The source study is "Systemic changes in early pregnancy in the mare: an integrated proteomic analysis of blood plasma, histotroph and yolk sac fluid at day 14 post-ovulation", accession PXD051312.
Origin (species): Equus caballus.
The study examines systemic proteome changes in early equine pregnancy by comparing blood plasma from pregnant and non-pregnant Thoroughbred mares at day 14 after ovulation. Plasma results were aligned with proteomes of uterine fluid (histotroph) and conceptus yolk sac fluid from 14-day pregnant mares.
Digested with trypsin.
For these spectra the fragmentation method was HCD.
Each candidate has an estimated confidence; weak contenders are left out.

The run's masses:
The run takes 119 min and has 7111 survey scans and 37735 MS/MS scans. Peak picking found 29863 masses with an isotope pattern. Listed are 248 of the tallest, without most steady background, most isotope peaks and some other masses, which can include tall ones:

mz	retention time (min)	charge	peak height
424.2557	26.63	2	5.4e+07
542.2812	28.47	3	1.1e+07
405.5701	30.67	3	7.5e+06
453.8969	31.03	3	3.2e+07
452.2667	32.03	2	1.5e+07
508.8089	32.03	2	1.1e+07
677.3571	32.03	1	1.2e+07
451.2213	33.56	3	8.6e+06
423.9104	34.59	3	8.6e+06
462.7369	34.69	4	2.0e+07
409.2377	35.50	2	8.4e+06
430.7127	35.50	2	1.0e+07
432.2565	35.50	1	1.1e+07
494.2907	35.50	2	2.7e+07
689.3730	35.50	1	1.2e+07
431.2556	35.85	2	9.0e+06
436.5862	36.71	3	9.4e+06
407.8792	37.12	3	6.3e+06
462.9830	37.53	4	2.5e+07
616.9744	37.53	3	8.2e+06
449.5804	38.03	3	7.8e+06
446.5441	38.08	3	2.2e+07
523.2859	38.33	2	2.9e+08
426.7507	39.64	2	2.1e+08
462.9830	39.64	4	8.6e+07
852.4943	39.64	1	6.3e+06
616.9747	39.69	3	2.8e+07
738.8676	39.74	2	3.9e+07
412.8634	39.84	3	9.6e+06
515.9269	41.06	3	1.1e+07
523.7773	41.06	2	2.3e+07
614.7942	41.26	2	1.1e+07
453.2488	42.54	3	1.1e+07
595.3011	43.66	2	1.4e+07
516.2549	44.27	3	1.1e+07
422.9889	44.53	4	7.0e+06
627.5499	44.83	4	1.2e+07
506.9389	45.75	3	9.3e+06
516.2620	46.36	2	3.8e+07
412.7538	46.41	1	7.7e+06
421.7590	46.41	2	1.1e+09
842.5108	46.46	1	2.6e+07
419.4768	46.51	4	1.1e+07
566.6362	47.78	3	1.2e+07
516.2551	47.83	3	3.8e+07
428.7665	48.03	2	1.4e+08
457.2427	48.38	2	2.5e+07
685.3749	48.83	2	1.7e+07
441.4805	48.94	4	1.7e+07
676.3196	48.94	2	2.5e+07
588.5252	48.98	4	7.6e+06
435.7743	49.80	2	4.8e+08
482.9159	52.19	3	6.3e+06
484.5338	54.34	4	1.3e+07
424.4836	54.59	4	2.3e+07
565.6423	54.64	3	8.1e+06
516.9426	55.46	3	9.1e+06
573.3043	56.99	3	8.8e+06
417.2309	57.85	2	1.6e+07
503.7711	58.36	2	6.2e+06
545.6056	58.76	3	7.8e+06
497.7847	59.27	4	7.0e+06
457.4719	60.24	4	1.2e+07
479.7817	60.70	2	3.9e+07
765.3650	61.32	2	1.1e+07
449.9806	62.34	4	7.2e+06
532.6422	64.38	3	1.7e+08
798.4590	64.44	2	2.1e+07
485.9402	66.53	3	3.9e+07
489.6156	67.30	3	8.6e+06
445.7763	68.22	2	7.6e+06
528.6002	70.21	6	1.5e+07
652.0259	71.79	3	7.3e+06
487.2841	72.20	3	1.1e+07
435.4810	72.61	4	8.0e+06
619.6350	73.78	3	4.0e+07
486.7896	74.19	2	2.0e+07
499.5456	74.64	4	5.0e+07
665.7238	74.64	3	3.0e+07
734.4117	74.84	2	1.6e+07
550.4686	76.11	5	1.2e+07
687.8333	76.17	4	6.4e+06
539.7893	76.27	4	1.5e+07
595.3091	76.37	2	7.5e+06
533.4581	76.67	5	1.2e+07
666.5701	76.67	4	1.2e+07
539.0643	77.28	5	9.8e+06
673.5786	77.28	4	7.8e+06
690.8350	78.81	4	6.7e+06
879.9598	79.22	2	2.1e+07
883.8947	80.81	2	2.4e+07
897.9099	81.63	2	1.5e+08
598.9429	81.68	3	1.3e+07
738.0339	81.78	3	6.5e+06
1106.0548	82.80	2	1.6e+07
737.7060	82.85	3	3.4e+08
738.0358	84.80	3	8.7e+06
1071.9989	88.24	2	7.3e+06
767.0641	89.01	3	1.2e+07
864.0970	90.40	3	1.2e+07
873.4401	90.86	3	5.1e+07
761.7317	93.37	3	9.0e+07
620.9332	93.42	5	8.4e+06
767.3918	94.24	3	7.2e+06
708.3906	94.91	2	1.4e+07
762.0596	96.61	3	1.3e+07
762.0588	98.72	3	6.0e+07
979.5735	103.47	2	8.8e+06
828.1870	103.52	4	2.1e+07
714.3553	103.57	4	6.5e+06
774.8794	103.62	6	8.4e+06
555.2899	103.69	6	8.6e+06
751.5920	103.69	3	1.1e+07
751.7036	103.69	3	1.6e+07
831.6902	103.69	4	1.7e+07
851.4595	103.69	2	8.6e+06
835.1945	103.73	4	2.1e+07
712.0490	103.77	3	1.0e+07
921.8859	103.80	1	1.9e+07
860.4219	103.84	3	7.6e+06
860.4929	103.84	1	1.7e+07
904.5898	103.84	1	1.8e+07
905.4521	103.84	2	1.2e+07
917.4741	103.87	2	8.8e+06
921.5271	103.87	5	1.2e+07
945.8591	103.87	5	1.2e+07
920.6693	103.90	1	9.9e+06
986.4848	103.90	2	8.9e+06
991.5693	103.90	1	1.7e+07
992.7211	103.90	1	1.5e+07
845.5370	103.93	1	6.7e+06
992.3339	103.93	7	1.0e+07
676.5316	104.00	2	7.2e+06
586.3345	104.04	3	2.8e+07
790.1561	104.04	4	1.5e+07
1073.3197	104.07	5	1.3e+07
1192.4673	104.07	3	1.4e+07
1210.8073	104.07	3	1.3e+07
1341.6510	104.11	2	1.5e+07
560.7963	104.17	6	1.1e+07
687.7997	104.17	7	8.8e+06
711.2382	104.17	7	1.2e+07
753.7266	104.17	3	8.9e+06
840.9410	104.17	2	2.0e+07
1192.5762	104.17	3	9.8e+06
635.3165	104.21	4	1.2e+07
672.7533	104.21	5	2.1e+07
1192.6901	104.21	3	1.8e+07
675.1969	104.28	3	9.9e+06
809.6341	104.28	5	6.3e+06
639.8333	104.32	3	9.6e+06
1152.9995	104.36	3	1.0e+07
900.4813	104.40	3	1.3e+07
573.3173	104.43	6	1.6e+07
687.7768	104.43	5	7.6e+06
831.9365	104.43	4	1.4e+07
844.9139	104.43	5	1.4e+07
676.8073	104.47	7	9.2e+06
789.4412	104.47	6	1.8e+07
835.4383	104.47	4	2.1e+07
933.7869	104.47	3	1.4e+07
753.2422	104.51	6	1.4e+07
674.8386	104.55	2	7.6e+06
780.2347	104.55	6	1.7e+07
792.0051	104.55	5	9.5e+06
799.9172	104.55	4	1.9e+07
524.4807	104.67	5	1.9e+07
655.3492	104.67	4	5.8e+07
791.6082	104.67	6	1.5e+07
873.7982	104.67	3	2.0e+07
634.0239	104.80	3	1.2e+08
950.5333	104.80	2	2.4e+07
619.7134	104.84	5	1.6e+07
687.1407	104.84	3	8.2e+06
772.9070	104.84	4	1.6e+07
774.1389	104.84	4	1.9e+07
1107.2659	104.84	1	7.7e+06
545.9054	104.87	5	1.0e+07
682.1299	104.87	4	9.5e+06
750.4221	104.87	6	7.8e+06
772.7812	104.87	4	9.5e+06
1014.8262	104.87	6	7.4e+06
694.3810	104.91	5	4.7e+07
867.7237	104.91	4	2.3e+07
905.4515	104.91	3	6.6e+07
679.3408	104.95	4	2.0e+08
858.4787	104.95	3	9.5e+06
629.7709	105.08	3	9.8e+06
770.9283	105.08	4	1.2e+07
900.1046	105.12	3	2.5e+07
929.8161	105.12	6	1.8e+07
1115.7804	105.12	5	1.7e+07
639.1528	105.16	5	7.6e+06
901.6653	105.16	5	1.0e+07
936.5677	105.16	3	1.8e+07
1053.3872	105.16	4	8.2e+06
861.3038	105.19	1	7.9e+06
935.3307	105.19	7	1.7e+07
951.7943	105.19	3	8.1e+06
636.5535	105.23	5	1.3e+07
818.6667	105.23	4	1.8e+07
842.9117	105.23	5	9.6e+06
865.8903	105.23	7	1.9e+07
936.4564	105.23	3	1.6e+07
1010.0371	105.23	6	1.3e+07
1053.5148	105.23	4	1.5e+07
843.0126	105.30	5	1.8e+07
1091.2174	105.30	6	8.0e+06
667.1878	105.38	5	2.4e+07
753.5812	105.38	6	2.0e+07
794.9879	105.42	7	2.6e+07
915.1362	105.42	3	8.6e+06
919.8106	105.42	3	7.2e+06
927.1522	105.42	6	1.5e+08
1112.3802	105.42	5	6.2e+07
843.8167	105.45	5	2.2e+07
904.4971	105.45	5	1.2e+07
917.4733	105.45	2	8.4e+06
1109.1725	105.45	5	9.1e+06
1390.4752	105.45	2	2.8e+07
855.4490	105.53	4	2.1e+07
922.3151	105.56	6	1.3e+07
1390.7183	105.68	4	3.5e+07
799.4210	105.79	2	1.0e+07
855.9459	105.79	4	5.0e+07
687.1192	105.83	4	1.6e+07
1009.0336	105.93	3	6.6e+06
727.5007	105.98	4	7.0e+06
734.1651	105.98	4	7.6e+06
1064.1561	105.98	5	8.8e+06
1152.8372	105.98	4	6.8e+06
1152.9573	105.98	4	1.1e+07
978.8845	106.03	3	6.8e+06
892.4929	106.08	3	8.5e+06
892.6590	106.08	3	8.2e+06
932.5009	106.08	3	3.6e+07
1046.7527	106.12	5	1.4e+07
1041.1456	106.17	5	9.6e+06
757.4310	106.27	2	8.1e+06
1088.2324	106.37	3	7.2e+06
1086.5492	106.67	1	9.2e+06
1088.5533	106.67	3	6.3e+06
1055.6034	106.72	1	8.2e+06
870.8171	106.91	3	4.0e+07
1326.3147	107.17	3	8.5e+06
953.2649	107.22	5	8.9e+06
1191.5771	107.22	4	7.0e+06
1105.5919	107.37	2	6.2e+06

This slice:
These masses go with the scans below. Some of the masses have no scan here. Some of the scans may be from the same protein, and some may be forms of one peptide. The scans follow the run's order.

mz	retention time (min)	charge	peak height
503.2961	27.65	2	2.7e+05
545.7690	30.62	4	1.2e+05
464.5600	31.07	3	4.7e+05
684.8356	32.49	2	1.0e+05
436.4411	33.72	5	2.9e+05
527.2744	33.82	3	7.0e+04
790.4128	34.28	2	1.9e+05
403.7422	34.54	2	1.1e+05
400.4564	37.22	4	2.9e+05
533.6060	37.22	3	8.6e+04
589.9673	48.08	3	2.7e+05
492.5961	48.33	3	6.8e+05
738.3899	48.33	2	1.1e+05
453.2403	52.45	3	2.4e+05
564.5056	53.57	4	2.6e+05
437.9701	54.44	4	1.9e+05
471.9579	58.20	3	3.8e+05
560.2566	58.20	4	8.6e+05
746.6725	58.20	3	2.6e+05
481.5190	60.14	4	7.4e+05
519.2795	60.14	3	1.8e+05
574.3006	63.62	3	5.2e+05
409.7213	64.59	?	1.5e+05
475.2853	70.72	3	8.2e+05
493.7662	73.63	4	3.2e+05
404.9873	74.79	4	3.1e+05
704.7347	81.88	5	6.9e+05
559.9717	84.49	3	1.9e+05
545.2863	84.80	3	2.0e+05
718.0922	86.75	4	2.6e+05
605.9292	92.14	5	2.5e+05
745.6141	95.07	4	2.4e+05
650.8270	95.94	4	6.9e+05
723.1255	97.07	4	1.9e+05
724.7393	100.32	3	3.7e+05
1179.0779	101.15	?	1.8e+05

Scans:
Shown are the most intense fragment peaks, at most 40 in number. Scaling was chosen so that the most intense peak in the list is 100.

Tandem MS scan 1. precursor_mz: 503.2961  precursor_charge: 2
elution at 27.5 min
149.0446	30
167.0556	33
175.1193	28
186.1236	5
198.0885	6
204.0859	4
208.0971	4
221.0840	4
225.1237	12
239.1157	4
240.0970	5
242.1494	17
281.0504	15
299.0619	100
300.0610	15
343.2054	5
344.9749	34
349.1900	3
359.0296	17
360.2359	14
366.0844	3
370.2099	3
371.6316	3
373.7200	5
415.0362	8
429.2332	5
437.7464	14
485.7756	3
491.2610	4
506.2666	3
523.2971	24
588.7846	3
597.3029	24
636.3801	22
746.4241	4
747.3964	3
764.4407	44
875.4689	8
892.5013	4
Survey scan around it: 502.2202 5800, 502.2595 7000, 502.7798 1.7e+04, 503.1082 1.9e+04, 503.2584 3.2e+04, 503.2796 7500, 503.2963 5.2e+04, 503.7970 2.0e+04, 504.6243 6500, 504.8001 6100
Identified fragments:
- 764.4407: y6
- 175.1193: y1
- 523.2971: y4
- 636.3801: y5
- 242.1494: b2
- 360.2359: y3
- 225.1237: b2-NH3
- 875.4689: y7-NH3
- 343.2054: y3-NH3
- 892.5013: y7
- 370.2099: b3
- 349.1900: int. YGK
- 506.2666: y4-NH3
Putative IDs:
1. IQQLYGKR	secure, 99%
From: Matrix metallopeptidase 26 (MMP26, A0A3Q2I1S9)

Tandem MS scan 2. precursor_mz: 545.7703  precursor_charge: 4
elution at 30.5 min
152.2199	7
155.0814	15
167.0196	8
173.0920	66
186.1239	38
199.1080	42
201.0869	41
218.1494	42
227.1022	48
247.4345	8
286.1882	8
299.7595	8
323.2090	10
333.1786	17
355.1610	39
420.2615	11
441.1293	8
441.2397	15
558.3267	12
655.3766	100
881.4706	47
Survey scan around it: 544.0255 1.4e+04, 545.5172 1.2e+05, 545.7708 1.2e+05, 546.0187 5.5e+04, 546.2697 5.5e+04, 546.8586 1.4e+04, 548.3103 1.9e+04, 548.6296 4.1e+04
Identified fragments:
- 655.3766: y6
- 173.0920: a2
- 227.1022: int. EP
- 881.4706: y8
- 218.1494: y2
- 199.1080: int. EP-CO
- 201.0869: b2
- 355.1610: int. PEQ
- 186.1239: int. GK
- 333.1786: y3
- 441.2397: y8++
- 558.3267: y5
- 323.2090: int. PPK
Putative IDs:
1. AEPEQTEGAAEGKPEPPKDAK selected as M+1	probable, 90%
From: Brain abundant membrane attached signal protein 1 (BASP1, A0A5F5PF14)

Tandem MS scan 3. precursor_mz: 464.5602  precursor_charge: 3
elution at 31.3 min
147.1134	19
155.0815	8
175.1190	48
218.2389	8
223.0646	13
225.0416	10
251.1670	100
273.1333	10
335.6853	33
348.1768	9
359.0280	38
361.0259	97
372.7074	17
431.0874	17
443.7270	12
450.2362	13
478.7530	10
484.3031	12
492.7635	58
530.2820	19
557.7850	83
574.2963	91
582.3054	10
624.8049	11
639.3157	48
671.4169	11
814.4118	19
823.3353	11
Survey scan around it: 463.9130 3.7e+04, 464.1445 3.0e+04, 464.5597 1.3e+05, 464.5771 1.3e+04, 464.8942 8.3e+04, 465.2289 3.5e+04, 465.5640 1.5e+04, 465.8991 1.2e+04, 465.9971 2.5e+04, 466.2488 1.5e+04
Identified fragments: no assignments
Putative IDs: no confident match

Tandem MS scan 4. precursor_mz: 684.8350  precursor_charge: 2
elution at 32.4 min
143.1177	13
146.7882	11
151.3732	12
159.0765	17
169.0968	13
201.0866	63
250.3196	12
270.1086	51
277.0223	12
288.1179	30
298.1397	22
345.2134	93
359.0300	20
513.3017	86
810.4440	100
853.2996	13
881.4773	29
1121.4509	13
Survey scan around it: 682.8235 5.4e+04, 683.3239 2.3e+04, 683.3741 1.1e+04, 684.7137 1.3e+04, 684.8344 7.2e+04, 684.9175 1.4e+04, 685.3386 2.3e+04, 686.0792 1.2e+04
Identified fragments:
- 810.4440: y8
- 345.2134: y3
- 513.3017: y5
- 201.0866: int. EA
- 270.1086: b3-H2O
- 288.1179: b3
- 881.4773: y9
- 298.1397: int. EAP
- 159.0765: b2
- 169.0968: int. AP
Putative IDs:
1. ASEAEAPAEPAPTK	probable, 90%
From: Brain abundant membrane attached signal protein 1 (BASP1, A0A5F5PF14)

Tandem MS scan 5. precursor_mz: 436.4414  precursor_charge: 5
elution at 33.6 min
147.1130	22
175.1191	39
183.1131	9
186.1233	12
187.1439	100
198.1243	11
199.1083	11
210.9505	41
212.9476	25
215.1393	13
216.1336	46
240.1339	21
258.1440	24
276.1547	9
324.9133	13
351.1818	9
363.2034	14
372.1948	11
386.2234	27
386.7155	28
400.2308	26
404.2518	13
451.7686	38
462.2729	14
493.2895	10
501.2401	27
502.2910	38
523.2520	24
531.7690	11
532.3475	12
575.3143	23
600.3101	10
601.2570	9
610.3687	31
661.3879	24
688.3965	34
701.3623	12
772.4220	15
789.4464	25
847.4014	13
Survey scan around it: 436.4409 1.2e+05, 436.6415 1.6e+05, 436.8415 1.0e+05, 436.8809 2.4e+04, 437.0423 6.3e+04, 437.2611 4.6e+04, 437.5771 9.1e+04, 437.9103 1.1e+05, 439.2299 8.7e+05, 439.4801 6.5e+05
Identified fragments: no assignments
Putative IDs: unknown

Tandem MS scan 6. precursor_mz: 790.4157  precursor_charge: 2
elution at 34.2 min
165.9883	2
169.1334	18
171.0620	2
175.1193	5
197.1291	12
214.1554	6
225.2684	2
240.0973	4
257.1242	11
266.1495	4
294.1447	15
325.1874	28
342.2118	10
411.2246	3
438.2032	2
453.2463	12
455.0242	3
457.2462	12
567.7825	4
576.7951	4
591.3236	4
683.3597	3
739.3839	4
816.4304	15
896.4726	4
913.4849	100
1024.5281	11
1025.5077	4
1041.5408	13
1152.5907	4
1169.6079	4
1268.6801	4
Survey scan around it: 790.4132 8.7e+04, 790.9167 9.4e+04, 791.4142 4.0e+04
Identified fragments:
- 913.4849: y9
- 325.1874: int. PVQ
- 169.1334: int. PV-CO
- 816.4304: y8
- 294.1447: b3-H2O
- 1041.5408: y10
- 457.2462: y9++
- 197.1291: int. PV
- 453.2463: int. PVQQ
- 1024.5281: y10-NH3
- 257.1242: int. QQ
- 175.1193: y1
- 1169.6079: y11
- 1152.5907: y11-NH3
- 591.3236: y6
- 896.4726: y9-NH3
- 1268.6801: y12
- 576.7951: y11-NH3++
- 683.3597: y13++
- 411.2246: b4
Putative IDs:
1. (ac)-ATPVQQPPQSGSGKR	secure, 99%
From: THUMP domain-containing protein 1 (THUMPD1, A0A9L0SUG4)

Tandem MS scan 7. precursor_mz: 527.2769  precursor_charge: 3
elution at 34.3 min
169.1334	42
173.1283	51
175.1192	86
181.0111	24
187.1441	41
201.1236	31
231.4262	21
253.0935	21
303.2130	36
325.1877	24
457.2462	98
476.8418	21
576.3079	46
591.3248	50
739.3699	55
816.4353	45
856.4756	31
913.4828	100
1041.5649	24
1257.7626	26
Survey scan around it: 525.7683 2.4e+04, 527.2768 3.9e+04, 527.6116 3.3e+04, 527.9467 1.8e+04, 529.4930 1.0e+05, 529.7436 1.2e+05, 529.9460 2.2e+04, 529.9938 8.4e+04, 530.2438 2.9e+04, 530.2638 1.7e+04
The same neutral mass as scan 6, at another charge and at about the same time. Recurring here: that scan's y1, y6, y8, y9 and y9++.
Identified fragments:
- 913.4828: y9
- 457.2462: y9++
- 175.1192: y1
- 591.3248: y6
- 576.3079: y11-H2O++
- 816.4353: y8
- 303.2130: y2
- 325.1877: int. PVQ
Putative IDs:
1. (ac)-ATPVQQPPQSGSGKR	probable, 90%
From: THUMP domain-containing protein 1 (THUMPD1, A0A9L0SUG4)

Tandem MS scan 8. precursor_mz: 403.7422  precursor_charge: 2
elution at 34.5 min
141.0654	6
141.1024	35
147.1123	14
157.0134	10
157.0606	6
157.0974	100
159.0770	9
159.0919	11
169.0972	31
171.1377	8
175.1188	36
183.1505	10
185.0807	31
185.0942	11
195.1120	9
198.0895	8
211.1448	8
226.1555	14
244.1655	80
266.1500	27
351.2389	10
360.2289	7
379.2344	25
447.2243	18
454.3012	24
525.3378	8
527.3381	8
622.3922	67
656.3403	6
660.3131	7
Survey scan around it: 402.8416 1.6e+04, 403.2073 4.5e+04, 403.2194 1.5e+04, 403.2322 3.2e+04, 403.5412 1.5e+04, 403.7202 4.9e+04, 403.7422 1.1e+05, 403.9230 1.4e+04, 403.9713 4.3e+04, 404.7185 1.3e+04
Identified fragments:
- 157.0974: a2
- 244.1655: y2
- 622.3922: y6
- 141.1024: int. PA-CO
- 169.0972: int. PA
- 266.1500: int. PPA
- 379.2344: int. PAPL
- 454.3012: y4
- 226.1555: y2-H2O
- 147.1123: y1
- 185.0942: b2
- 183.1505: int. PL-CO
- 195.1120: int. PP
- 211.1448: int. PL
- 525.3378: y5
- 360.2289: y7++
Putative IDs:
1. SPPAPLPK	secure, 99%
From: Microtubule-associated protein (MAP4, A0A3Q2LJQ0)

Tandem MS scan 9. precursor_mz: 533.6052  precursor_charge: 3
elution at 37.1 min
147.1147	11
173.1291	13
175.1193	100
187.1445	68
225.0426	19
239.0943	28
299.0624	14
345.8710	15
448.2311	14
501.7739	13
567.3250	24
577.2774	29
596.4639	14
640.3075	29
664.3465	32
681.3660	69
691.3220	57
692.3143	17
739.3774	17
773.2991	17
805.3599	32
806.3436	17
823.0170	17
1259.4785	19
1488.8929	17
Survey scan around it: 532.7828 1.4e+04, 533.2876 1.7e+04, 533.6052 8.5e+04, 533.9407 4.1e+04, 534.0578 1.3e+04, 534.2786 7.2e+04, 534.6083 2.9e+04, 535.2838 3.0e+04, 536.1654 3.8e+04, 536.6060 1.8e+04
Identified fragments:
- 175.1193: y1
- 681.3660: y5
- 691.3220: b6
- 805.3599: b7
- 664.3465: y5-NH3
- 577.2774: b5
- 567.3250: y4
- 448.2311: b4
Putative IDs:
1. GRSFENNLNTYKR	secure, 99%
From: ATP-dependent 6-phosphofructokinase (PFKP, A0A3Q2H4G7)

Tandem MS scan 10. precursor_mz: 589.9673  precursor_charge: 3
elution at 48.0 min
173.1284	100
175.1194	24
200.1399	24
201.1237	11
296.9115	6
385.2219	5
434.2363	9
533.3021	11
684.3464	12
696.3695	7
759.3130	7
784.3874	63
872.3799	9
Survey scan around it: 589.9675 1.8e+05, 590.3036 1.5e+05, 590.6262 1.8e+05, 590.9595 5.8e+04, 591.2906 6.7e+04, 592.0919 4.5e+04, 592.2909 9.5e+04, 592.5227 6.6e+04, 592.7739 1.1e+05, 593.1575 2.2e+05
Identified fragments:
- 173.1284: a2
- 784.3874: y14++
- 175.1194: y1
- 684.3464: y12++
- 533.3021: y5
- 201.1237: b2
- 434.2363: y4
- 696.3695: y6
Putative IDs:
1. TVAEGREDTLYVGTTR	probable, 90%
From: EMAP like 2 (EML2, A0A3Q2HLR8)

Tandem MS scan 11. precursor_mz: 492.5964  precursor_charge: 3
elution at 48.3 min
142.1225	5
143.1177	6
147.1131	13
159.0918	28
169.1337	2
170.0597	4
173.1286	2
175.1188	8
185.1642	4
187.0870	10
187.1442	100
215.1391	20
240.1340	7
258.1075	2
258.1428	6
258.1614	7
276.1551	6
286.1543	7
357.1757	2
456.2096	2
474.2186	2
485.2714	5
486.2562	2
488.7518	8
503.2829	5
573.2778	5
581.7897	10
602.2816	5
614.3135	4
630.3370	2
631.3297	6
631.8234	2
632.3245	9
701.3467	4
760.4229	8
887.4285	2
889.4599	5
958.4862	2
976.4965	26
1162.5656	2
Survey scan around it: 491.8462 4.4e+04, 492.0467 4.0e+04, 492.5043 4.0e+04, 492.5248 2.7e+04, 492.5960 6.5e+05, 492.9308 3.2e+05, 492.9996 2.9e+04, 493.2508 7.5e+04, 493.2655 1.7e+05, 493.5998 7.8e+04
Identified fragments:
- 187.1442: a2
- 159.0918: immonium W
- 976.4965: y8
- 215.1391: b2
- 147.1131: y1
- 581.7897: y9++
- 632.3245: y5
- 488.7518: y8++
- 760.4229: y6
- 258.1614: int. VW-CO
- 286.1543: int. VW
- 258.1428: y2-H2O
- 276.1551: y2
- 631.3297: y10++
- 889.4599: y7
- 573.2778: y9-NH3++
- 485.2714: y4-H2O
- 503.2829: y4
- 614.3135: y5-H2O
- 958.4862: y8-H2O
- 486.2562: y4-NH3
- 1162.5656: y9
- 258.1075: int. EQ
- 474.2186: int. SEKE
- 357.1757: int. EQV
Putative IDs:
1. TLVWSEKEQVEK	secure, 99%
From: Leukotriene A(4) hydrolase (LTA4H, A0A9L0S6L5)

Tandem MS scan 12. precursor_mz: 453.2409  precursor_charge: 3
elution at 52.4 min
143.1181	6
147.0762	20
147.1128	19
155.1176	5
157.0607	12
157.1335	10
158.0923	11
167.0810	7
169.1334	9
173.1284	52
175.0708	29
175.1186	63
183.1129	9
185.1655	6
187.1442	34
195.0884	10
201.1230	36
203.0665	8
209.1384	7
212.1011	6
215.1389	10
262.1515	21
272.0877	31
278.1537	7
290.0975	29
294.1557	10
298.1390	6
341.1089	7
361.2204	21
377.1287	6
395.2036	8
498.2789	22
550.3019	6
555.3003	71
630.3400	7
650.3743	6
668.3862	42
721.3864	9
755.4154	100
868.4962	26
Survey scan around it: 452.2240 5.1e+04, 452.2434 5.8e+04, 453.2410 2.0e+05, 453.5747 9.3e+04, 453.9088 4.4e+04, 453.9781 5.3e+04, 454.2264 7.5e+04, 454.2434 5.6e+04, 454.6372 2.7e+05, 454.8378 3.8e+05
Identified fragments:
- 755.4154: y7
- 555.3003: y5
- 175.1186: y1
- 173.1284: a2
- 668.3862: y6
- 201.1230: b2
- 272.0877: int. SSD-H2O
- 290.0975: int. SSD
- 175.0708: int. SS
- 868.4962: y8
- 498.2789: y4
- 361.2204: y3
- 262.1515: y2
- 147.0762: int. SS-CO
- 157.0607: int. SS-H2O
- 158.0923: y1-NH3
- 195.0884: int. GH
- 294.1557: int. GHV
- 183.1129: b2-H2O
- 395.2036: int. SLGH
- 203.0665: int. SD
- 278.1537: y5++
- 650.3743: y6-H2O
- 377.1287: int. SSSD
Putative IDs:
1. ISSSDLSLGHVSR	secure, 99%
From: Sedoheptulokinase (SHPK, F6YCD0)

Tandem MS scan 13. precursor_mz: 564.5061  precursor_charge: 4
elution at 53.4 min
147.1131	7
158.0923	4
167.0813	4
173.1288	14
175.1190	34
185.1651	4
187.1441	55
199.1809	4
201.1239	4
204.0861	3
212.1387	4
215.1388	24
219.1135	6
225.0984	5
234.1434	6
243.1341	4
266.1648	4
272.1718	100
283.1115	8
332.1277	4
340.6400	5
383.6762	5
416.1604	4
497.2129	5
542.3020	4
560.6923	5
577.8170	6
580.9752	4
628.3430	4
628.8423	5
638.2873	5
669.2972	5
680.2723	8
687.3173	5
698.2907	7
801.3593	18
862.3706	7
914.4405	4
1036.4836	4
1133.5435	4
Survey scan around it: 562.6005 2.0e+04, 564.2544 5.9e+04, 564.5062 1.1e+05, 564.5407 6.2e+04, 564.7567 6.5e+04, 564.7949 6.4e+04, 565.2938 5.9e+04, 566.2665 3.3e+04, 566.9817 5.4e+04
Identified fragments:
- 272.1718: y2
- 175.1190: y1
- 173.1288: int. SI-CO
- 680.2723: b7-H2O
- 698.2907: b7
- 497.2129: b5
- 340.6400: b7-H2O++
- 687.3173: y5
- 225.0984: b2
- 669.2972: y5-H2O
- 1133.5435: y9
- 158.0923: y1-NH3
- 1036.4836: y8
- 201.1239: int. SI
Putative IDs:
1. HSGSQNSIM(ox)YPSYVYHDPR selected as M+1	probable, 90%
From: Matrix metallopeptidase 26 (MMP26, A0A3Q2I1S9)

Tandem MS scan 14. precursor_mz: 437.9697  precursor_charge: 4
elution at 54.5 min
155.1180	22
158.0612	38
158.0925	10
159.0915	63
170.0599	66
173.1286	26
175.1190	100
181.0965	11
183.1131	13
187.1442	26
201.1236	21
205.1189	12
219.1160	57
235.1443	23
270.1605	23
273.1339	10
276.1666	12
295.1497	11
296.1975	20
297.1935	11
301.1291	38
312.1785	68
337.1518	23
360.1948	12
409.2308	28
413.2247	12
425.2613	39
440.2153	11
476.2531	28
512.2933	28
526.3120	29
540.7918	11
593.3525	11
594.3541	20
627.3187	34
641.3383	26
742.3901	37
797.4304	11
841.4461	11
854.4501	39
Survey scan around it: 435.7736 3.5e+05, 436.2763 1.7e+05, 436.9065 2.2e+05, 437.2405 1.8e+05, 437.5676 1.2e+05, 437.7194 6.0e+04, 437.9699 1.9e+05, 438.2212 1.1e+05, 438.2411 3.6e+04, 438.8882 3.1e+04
Identified fragments:
- 175.1190: y1
- 312.1785: y2
- 159.0915: immonium W
- 425.2613: y3
- 742.3901: y6
- 526.3120: y4
- 641.3383: y5
- 295.1497: y2-NH3
- 841.4461: y7
- 158.0925: b2++
Putative IDs:
1. WKYHYEVTDTLHR selected as M+1	secure, 99%
From: Beta-1,3-galactosyl-O-glycosyl-glycoprotein beta-1,6-N-acetylglucosaminyltransferase 3 (GCNT3, F7A6K3)

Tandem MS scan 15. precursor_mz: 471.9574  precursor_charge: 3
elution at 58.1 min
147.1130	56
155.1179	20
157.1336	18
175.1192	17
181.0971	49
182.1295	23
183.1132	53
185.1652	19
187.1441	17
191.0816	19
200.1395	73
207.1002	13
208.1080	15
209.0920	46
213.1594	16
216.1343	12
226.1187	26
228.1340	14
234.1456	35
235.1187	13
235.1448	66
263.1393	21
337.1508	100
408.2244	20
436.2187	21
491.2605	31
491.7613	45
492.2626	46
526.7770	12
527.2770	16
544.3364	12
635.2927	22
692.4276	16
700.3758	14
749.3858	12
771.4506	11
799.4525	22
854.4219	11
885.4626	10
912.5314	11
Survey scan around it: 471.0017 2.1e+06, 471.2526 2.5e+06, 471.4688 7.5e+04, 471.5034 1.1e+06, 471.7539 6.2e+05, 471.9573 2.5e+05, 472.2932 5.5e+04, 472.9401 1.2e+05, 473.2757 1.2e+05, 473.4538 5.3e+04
Identified fragments:
- 200.1395: a2
- 147.1130: y1
- 228.1340: b2
- 544.3364: y9++
Putative IDs:
1. NLVFRPVAELKK	uncertain, 45%
From: ATP-dependent 6-phosphofructokinase (PFKP, A0A3Q2H4G7), if the peptide is right

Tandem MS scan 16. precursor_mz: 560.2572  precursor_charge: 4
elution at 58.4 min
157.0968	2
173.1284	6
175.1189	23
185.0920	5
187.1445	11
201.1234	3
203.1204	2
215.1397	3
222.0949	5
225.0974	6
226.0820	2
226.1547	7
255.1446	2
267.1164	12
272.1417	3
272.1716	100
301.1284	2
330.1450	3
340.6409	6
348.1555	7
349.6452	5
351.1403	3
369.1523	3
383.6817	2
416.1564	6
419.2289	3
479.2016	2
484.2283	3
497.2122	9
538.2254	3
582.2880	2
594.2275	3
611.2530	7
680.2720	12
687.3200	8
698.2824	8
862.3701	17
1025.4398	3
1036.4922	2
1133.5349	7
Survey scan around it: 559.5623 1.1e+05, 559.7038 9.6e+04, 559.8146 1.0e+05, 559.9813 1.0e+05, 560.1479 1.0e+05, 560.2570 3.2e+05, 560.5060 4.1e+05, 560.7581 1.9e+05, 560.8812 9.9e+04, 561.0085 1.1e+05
Identified fragments:
- 272.1716: y2
- 175.1189: y1
- 680.2720: b7-H2O
- 497.2122: b5
- 698.2824: b7
- 687.3200: y5
- 1133.5349: y9
- 611.2530: b6
- 348.1555: int. YPS
- 225.0974: b2
- 416.1564: int. YHD
- 173.1284: int. SI-CO
- 340.6409: b7-H2O++
- 349.6452: b7++
- 185.0920: int. PS
- 369.1523: b4
- 351.1403: b4-H2O
- 201.1234: int. SI
- 330.1450: int. YPS-H2O
- 594.2275: b6-NH3
- 255.1446: y2-NH3
- 1036.4922: y8
- 301.1284: int. YH
- 479.2016: b5-H2O
- 157.0968: int. PS-CO
Putative IDs:
1. HSGSQNSIMYPSYVYHDPR	secure, 99%
From: Matrix metallopeptidase 26 (MMP26, A0A3Q2I1S9)

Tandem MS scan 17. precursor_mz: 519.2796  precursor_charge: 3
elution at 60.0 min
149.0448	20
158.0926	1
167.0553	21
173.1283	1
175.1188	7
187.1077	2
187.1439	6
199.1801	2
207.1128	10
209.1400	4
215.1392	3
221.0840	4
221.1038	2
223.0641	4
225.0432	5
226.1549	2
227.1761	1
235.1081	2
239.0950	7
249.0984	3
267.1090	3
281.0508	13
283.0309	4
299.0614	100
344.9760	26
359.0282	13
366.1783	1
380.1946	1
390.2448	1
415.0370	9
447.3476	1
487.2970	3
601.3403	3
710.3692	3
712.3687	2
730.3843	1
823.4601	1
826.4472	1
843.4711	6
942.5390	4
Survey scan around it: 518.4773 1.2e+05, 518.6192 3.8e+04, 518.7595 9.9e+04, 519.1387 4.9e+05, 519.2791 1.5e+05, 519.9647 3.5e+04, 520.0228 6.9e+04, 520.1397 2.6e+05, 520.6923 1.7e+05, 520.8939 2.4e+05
Identified fragments:
- 207.1128: a2
- 175.1188: y1
- 843.4711: y7
- 942.5390: y8
- 487.2970: y4
- 601.3403: y5
- 235.1081: b2
- 712.3687: y6-H2O
- 826.4472: b7
- 730.3843: y6
- 390.2448: y3
- 158.0926: y1-NH3
Putative IDs:
1. SFIEHVLENPKSR	probable, 90%
From: Beta-1,3-galactosyl-O-glycosyl-glycoprotein beta-1,6-N-acetylglucosaminyltransferase 3 (GCNT3, F7A6K3)

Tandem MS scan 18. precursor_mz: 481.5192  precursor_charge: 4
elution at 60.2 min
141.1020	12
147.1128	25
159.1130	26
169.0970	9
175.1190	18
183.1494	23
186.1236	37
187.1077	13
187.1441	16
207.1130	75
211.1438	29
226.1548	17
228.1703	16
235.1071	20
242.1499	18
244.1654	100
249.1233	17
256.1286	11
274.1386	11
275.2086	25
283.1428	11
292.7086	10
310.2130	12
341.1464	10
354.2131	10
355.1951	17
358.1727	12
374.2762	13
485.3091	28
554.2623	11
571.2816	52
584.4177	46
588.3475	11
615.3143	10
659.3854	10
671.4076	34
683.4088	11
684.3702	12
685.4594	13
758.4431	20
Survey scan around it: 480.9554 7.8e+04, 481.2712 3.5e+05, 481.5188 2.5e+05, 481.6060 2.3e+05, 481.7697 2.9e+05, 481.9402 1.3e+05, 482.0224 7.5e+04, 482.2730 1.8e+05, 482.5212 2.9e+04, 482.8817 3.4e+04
Identified fragments:
- 207.1130: a2
- 584.4177: y5
- 275.2086: y2
- 147.1128: y1
- 235.1071: b2
- 685.4594: y6
- 374.2762: y3
- 310.2130: int. PLV
- 554.2623: b9-H2O++
- 292.7086: y5++
Putative IDs:
1. AYFEKTQEQLTPLVKK	probable, 90%
From: Apolipoprotein A-II (APOA2, A0A9L0R4P3)

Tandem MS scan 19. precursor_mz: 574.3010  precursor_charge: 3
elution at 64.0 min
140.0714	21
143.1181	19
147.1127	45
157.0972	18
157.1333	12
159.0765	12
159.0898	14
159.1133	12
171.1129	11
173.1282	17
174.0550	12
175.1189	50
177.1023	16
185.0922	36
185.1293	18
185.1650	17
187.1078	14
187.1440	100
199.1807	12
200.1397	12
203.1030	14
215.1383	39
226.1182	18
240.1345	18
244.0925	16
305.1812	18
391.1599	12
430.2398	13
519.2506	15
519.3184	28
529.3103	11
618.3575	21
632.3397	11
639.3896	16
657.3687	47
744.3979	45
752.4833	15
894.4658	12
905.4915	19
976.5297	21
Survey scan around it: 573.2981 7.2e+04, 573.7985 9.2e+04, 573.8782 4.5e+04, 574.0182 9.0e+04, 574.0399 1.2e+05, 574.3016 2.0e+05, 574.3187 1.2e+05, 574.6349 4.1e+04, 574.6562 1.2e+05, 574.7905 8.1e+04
Identified fragments: no assignments
Putative IDs: not identified

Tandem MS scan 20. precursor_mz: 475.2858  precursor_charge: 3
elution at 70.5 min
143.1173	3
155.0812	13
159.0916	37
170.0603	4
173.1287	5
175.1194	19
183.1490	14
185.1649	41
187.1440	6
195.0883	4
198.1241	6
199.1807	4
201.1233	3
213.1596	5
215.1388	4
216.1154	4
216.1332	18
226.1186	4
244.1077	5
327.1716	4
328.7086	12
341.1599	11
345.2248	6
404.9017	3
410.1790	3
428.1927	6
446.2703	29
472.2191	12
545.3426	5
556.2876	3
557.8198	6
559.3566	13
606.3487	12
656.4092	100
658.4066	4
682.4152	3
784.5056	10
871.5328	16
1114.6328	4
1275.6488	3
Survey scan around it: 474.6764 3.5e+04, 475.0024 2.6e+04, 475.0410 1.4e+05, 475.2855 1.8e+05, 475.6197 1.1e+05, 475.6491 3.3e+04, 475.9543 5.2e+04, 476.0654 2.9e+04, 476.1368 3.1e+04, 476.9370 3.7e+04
Identified fragments:
- 656.4092: y6
- 185.1649: a2
- 159.0916: immonium W
- 446.2703: y4
- 175.1194: y1
- 216.1332: int. SK
- 871.5328: y8
- 559.3566: y5
- 155.0812: int. PG
- 328.7086: y6++
- 606.3487: y11++
- 341.1599: int. PGW
- 784.5056: y7
- 198.1241: int. SK-H2O
- 428.1927: int. PGWS
- 557.8198: y10++
- 187.1440: int. IT-CO
- 345.2248: y3
- 244.1077: int. GW
- 213.1596: b2
- 1114.6328: y10
- 216.1154: int. GW-CO
- 215.1388: int. IT
- 556.2876: int. PGWSK
Putative IDs:
1. LVPGWSKPITIGR	secure, 99%
From: Isocitrate dehydrogenase [NADP] (IDH2, A0A5F5PUT8)

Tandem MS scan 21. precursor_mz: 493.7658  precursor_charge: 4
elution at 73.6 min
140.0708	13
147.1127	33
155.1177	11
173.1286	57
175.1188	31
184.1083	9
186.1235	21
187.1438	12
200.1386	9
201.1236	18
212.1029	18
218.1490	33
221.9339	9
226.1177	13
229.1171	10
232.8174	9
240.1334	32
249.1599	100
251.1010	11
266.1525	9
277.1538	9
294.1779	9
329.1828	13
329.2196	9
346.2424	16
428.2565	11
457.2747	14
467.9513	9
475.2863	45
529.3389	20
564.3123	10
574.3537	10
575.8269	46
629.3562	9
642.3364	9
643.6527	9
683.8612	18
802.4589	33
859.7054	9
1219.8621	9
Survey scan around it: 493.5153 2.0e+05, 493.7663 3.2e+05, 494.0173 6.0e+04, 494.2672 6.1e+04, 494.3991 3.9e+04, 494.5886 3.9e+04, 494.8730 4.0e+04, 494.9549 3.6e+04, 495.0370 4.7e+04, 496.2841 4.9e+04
Identified fragments:
- 249.1599: a2
- 575.8269: y10++
- 475.2863: y4
- 802.4589: y7
- 218.1490: y2
- 147.1127: y1
- 186.1235: int. GK
- 683.8612: y12++
- 201.1236: y2-NH3
- 346.2424: y3
- 457.2747: y4-H2O
- 329.1828: int. QTV
- 574.3537: y5
- 229.1171: int. DL
- 277.1538: b2
- 200.1386: y2-H2O
- 329.2196: y3-NH3
Putative IDs:
1. YLQTVTDYGKDLVEKAK selected as M+1	secure, 98%
From: Apolipoprotein A-II (APOA2, A0A9L0R4P3)

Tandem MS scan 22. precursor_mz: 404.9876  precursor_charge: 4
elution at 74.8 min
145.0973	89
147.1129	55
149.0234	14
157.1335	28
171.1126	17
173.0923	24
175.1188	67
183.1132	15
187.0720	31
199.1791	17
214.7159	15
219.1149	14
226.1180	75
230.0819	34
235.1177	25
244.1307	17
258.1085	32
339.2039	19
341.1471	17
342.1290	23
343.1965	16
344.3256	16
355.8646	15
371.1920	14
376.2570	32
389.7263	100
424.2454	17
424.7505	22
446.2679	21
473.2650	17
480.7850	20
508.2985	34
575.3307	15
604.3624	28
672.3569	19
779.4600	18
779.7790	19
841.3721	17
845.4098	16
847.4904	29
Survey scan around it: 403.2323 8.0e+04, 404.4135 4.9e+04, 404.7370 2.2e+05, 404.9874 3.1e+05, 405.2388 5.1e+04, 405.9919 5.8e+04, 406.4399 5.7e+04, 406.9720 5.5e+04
Identified fragments:
- 145.0973: a2
- 147.1129: y1
- 376.2570: y3
- 258.1085: int. GEA
- 847.4904: y7
- 604.3624: y5
- 173.0923: b2
- 424.7505: y7++ isotope
- 480.7850: y8++
- 473.2650: y4-H2O
- 424.2454: y7++
- 343.1965: b4
- 371.1920: int. ALGE
Putative IDs:
1. TALGEALLDKLDTKK selected as M+1	secure, 99%
From: Beta-1,3-galactosyl-O-glycosyl-glycoprotein beta-1,6-N-acetylglucosaminyltransferase 3 (GCNT3, F7A6K3)

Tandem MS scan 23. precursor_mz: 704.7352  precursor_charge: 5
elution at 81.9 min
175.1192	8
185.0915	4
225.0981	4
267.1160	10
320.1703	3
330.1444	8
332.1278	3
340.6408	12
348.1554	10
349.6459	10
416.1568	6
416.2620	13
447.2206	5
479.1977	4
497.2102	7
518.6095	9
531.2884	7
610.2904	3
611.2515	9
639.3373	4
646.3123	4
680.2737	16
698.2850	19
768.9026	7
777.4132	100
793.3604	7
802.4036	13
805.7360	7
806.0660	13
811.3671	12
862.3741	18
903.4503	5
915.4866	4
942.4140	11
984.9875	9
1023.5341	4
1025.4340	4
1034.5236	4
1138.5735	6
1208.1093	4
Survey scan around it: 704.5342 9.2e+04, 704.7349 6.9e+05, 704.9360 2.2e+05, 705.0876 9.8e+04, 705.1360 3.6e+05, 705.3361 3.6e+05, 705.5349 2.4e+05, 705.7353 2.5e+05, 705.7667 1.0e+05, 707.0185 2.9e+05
Compared with scan 16, the neutral mass is about 1281.64 Da heavier. Recurring here: that scan's b2, b5, b6, b7, b7++ and y1.
Identified fragments:
- 777.4132: y13++
- 698.2850: b7
- 680.2737: b7-H2O
- 806.0660: y20+++ isotope
- 802.4036: y7
- 416.2620: y3
- 340.6408: b7-H2O++
- 811.3671: b8
- 942.4140: b9
- 348.1554: int. YPS
- 349.6459: b7++
- 611.2515: b6
- 984.9875: y16++
- 518.6095: y13+++
- 175.1192: y1
- 330.1444: int. YPS-H2O
- 768.9026: y13-NH3++
- 531.2884: y4
- 497.2102: b5
- 805.7360: y20+++
- 793.3604: b8-H2O
- 416.1568: int. YHD
- 447.2206: int. PSYV
- 903.4503: y15++
- 185.0915: int. PS
- 646.3123: y5
- 225.0981: b2
- 1208.1093: y20++
- 479.1977: b5-H2O
- 639.3373: int. PRTFH
- 915.4866: y8
- 1034.5236: y17++
- 610.2904: int. PSYVY
Putative IDs:
1. HSGSQNSIMYPSYVYHDPRTFHLGVDDIQR	secure, 99%
From: Matrix metallopeptidase 26 (MMP26, A0A3Q2I1S9)

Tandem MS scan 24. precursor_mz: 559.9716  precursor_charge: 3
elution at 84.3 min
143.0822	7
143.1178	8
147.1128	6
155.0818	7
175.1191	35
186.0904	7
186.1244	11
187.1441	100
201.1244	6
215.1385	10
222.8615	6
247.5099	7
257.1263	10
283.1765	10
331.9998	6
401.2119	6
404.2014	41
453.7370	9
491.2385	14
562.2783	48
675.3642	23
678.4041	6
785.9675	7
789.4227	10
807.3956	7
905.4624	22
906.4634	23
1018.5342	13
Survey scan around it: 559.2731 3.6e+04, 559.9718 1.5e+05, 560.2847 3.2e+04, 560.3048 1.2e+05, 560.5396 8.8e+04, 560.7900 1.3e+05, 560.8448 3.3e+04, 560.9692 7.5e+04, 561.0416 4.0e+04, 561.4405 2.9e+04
Identified fragments:
- 187.1441: a2
- 562.2783: y5
- 175.1191: y1
- 675.3642: y6
- 906.4634: y8 isotope
- 905.4624: y8
- 491.2385: y4
- 1018.5342: y9
- 186.1244: int. GK
- 215.1385: b2
- 283.1765: int. PGK
- 257.1263: int. AGQ
- 155.0818: int. PG
Putative IDs:
1. TLPGKYLTEIAGQMR	secure, 99%
From: ATP-dependent 6-phosphofructokinase (PFKP, A0A3Q2H4G7)

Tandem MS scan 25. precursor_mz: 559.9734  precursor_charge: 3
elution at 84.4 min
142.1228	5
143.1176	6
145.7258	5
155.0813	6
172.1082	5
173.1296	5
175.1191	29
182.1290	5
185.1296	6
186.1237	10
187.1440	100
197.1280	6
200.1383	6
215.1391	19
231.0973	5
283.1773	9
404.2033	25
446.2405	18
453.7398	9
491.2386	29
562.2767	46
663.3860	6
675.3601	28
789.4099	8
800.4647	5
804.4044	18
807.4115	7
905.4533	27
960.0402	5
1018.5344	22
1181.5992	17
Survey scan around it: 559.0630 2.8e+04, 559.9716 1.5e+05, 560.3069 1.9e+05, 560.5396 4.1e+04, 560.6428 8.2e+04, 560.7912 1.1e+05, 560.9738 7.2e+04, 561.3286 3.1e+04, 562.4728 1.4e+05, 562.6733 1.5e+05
The same precursor as scan 24 and at about the same time. Recurring here: scan 24's b2, y1, y4, y5, y6, y8 and y9.
Identified fragments:
- 187.1440: a2
- 562.2767: y5
- 491.2386: y4
- 175.1191: y1
- 675.3601: y6
- 905.4533: y8
- 1018.5344: y9
- 215.1391: b2
- 446.2405: int. PGKY
- 804.4044: y7
- 1181.5992: y10
- 186.1237: int. GK
- 283.1773: int. PGK
- 155.0813: int. PG
- 185.1296: int. IA
- 197.1280: b2-H2O
- 231.0973: int. TE
Putative IDs:
1. TLPGKYLTEIAGQMR	secure, 99%
From: ATP-dependent 6-phosphofructokinase (PFKP, A0A3Q2H4G7)

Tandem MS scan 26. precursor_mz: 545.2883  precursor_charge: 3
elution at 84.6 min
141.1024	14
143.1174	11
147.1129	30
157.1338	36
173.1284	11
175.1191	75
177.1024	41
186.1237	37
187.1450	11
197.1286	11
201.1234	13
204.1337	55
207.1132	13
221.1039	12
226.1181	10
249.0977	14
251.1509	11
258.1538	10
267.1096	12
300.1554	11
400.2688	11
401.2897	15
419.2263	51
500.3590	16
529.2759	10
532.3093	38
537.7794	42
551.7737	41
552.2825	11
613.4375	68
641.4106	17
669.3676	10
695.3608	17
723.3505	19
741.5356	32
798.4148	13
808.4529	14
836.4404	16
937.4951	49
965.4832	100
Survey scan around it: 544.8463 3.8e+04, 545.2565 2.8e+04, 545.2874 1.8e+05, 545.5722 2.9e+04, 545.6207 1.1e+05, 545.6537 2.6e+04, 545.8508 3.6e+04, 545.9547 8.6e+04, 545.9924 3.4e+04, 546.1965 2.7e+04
Identified fragments:
- 965.4832: b8
- 204.1337: y2
- 419.2263: y5
- 937.4951: a8
- 551.7737: b9++
- 532.3093: y6
- 186.1237: y2-H2O
- 147.1129: y1
- 723.3505: b6
- 695.3608: a6
- 836.4404: b7
- 798.4148: y8
- 669.3676: y7
Putative IDs:
1. GSFRQFLEHLSGAGK	secure, 99%
From: ATP-dependent 6-phosphofructokinase (PFKP, A0A3Q2H4G7)

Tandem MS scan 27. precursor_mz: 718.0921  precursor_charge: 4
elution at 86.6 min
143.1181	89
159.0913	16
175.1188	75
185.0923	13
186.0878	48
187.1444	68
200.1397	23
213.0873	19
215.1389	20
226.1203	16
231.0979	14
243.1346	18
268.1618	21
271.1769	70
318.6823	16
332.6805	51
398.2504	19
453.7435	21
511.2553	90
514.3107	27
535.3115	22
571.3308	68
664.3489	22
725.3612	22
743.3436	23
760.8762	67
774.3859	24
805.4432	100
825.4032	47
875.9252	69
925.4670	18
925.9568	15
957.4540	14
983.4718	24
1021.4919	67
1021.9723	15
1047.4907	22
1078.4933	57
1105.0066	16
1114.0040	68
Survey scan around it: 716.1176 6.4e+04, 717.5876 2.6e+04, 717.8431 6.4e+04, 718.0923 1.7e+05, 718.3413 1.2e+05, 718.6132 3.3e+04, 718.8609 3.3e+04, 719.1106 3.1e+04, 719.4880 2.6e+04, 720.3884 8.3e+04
Identified fragments: no assignments
Putative IDs: none found

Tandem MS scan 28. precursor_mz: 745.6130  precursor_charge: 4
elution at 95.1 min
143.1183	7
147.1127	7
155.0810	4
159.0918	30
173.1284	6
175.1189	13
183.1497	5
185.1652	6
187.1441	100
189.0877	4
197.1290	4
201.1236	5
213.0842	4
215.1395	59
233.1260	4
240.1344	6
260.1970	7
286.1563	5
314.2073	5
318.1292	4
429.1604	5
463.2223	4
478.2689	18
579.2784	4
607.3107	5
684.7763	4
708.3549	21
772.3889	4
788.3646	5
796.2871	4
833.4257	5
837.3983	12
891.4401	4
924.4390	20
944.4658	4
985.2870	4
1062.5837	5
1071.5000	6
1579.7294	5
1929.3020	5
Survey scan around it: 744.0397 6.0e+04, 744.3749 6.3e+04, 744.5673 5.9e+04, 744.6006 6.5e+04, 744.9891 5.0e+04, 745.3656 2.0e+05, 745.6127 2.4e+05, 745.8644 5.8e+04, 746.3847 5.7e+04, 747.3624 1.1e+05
Identified fragments:
- 187.1441: a2
- 215.1395: b2
- 159.0918: immonium W
- 708.3549: y6
- 924.4390: y8
- 478.2689: y4
- 837.3983: y7
- 147.1127: y1
- 260.1970: y2
- 1071.5000: y9
- 607.3107: y5
- 286.1563: int. VW
- 314.2073: b3
- 318.1292: int. SET
- 197.1290: b2-H2O
Putative IDs:
1. TLVWSEKEQVEKSAYEFSETESMLK selected as M+1	probable, 85%
From: Leukotriene A(4) hydrolase (LTA4H, A0A9L0S6L5)

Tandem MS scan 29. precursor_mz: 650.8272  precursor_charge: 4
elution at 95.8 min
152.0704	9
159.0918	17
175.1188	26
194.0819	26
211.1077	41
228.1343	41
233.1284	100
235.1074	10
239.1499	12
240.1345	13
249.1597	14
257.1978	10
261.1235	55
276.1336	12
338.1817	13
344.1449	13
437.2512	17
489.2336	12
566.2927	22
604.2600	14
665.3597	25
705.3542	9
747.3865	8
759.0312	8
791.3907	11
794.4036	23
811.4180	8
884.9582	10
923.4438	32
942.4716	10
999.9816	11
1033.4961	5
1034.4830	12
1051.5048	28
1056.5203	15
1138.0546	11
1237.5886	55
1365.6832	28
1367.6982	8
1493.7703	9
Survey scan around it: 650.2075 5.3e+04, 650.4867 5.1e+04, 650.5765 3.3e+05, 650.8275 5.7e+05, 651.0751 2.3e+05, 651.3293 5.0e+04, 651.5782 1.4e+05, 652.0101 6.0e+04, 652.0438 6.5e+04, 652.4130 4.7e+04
Identified fragments: no assignments
Putative IDs: unknown

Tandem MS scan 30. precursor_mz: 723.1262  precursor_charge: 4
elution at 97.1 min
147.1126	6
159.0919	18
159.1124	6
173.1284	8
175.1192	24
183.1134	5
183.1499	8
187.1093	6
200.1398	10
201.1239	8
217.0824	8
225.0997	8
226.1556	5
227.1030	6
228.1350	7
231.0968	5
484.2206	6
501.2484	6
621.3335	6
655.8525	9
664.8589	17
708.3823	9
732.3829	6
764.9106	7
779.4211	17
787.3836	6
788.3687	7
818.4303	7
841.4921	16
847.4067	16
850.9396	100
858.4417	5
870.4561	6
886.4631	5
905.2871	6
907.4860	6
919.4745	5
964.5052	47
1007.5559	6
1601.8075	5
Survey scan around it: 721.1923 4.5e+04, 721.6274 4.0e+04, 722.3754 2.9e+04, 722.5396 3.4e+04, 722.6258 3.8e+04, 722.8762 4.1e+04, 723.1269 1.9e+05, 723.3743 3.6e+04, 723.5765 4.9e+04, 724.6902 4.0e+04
Identified fragments:
- 850.9396: b15++
- 964.5052: b17++
- 664.8589: b11++
- 847.4067: y8
- 200.1398: int. NL-CO
- 655.8525: b11-H2O++
- 201.1239: int. LS
- 225.0997: int. SH
- 173.1284: int. LS-CO
- 228.1350: int. NL
- 764.9106: b13++
- 907.4860: b16++
- 501.2484: y4
- 621.3335: b10++
- 919.4745: b25+++
- 183.1134: int. LS-H2O
Putative IDs:
1. MRNLREINTLSISGDINLTSASHTMI selected as M+2	probable, 90%
From: Galectin (LGALS3, A0A3Q2GXQ7)

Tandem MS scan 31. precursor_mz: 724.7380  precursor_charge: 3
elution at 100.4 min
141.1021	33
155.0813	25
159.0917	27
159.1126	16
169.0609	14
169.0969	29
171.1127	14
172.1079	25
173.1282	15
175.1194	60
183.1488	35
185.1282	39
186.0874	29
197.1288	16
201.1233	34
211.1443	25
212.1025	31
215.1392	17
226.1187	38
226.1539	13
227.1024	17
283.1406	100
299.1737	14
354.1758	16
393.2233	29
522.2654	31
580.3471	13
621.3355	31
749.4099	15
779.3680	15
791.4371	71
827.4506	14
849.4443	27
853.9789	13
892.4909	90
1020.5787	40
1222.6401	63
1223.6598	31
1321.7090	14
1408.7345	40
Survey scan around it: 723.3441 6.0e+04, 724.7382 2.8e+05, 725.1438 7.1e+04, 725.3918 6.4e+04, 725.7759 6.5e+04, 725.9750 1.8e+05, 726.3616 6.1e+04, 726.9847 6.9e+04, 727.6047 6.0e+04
Identified fragments:
- 283.1406: int. PGQ
- 892.4909: y8
- 791.4371: y7
- 1222.6401: y11
- 175.1194: y1
- 1408.7345: y13
- 1020.5787: y9
- 185.1282: int. LA
- 226.1187: b3
- 201.1233: int. LS
- 141.1021: a2
- 522.2654: y4
- 621.3355: y5
- 393.2233: y3
- 186.0874: int. GQ
- 169.0969: b2
- 155.0813: int. PG
- 354.1758: b4
- 173.1282: int. LS-CO
- 171.1127: int. GL
- 1321.7090: y12
- 580.3471: int. PGQLAL
Putative IDs:
1. APGQLALLSVSDKTGLVEFAR	secure, 99%
From: Bifunctional purine biosynthesis protein ATIC (ATIC, F7C555)

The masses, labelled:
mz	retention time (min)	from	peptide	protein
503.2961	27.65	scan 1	IQQLYGKR	MMP26
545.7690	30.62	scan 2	AEPEQTEGAAEGKPEPPKDAK selected as M+1	BASP1
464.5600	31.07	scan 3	unlabelled	-
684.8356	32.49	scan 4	ASEAEAPAEPAPTK	BASP1
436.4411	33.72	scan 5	unlabelled	-
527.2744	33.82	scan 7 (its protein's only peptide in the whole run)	(ac)-ATPVQQPPQSGSGKR	THUMPD1 (rests on one peptide)
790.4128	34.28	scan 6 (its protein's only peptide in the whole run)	(ac)-ATPVQQPPQSGSGKR	THUMPD1 (rests on one peptide)
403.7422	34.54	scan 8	SPPAPLPK	MAP4
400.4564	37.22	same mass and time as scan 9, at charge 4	GRSFENNLNTYKR	PFKP
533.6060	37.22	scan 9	GRSFENNLNTYKR	PFKP
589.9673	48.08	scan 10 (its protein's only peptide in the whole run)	TVAEGREDTLYVGTTR	EML2 (rests on one peptide)
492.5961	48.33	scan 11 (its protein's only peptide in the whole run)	TLVWSEKEQVEK	LTA4H (rests on one peptide)
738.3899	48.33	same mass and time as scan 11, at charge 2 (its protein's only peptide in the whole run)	TLVWSEKEQVEK	LTA4H (rests on one peptide)
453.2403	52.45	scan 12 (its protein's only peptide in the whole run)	ISSSDLSLGHVSR	SHPK (rests on one peptide)
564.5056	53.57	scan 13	HSGSQNSIM(ox)YPSYVYHDPR selected as M+1	MMP26
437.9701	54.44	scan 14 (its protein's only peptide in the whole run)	WKYHYEVTDTLHR selected as M+1	GCNT3 (rests on one peptide)
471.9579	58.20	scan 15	NLVFRPVAELKK (only a guess)	PFKP, if the peptide is right
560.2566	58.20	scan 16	HSGSQNSIMYPSYVYHDPR	MMP26
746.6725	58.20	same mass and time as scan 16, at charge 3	HSGSQNSIMYPSYVYHDPR	MMP26
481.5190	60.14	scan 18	AYFEKTQEQLTPLVKK	APOA2
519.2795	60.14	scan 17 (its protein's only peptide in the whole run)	SFIEHVLENPKSR	GCNT3 (rests on one peptide)
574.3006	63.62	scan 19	unlabelled	-
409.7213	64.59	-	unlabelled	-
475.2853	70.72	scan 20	LVPGWSKPITIGR	IDH2
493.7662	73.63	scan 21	YLQTVTDYGKDLVEKAK selected as M+1	APOA2
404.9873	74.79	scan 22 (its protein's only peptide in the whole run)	TALGEALLDKLDTKK selected as M+1	GCNT3 (rests on one peptide)
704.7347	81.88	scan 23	HSGSQNSIMYPSYVYHDPRTFHLGVDDIQR	MMP26
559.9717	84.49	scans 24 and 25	TLPGKYLTEIAGQMR	PFKP
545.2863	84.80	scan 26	GSFRQFLEHLSGAGK	PFKP
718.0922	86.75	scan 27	unlabelled	-
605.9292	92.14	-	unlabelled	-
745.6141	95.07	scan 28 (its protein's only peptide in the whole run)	TLVWSEKEQVEKSAYEFSETESMLK selected as M+1	LTA4H (rests on one peptide)
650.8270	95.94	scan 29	unlabelled	-
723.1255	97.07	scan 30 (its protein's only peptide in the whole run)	MRNLREINTLSISGDINLTSASHTMI selected as M+2	LGALS3 (rests on one peptide)
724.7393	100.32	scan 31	APGQLALLSVSDKTGLVEFAR	ATIC
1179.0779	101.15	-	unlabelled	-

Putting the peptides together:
- Scans 1, 13, 16 and 23: 3 peptides of Matrix metallopeptidase 26 (MMP26, A0A3Q2I1S9). These scans cover residues 218-255 of its 261 residues.
- Scans 2 and 4: 2 peptides of Brain abundant membrane attached signal protein 1 (BASP1, A0A5F5PF14). These scans cover residues 89-109 and 130-143 of its 233 residues.
- Scans 9, 24, 25 and 26: 3 peptides of ATP-dependent 6-phosphofructokinase (PFKP, A0A3Q2H4G7). These scans cover residues 12-26, 385-397 and 483-497 of its 842 residues. Scan 15 may belong here too.
- Scans 11 and 28: 2 peptides of Leukotriene A(4) hydrolase (LTA4H, A0A9L0S6L5). These scans cover residues 341-365 of its 733 residues.
- Scans 14, 17 and 22: 3 peptides of Beta-1,3-galactosyl-O-glycosyl-glycoprotein beta-1,6-N-acetylglucosaminyltransferase 3 (GCNT3, F7A6K3). These scans cover residues 82-96, 268-280 and 306-318 of its 440 residues.
- Scans 18 and 21: 2 peptides of Apolipoprotein A-II (APOA2, A0A9L0R4P3). These scans cover residues 21-37 and 47-62 of its 84 residues.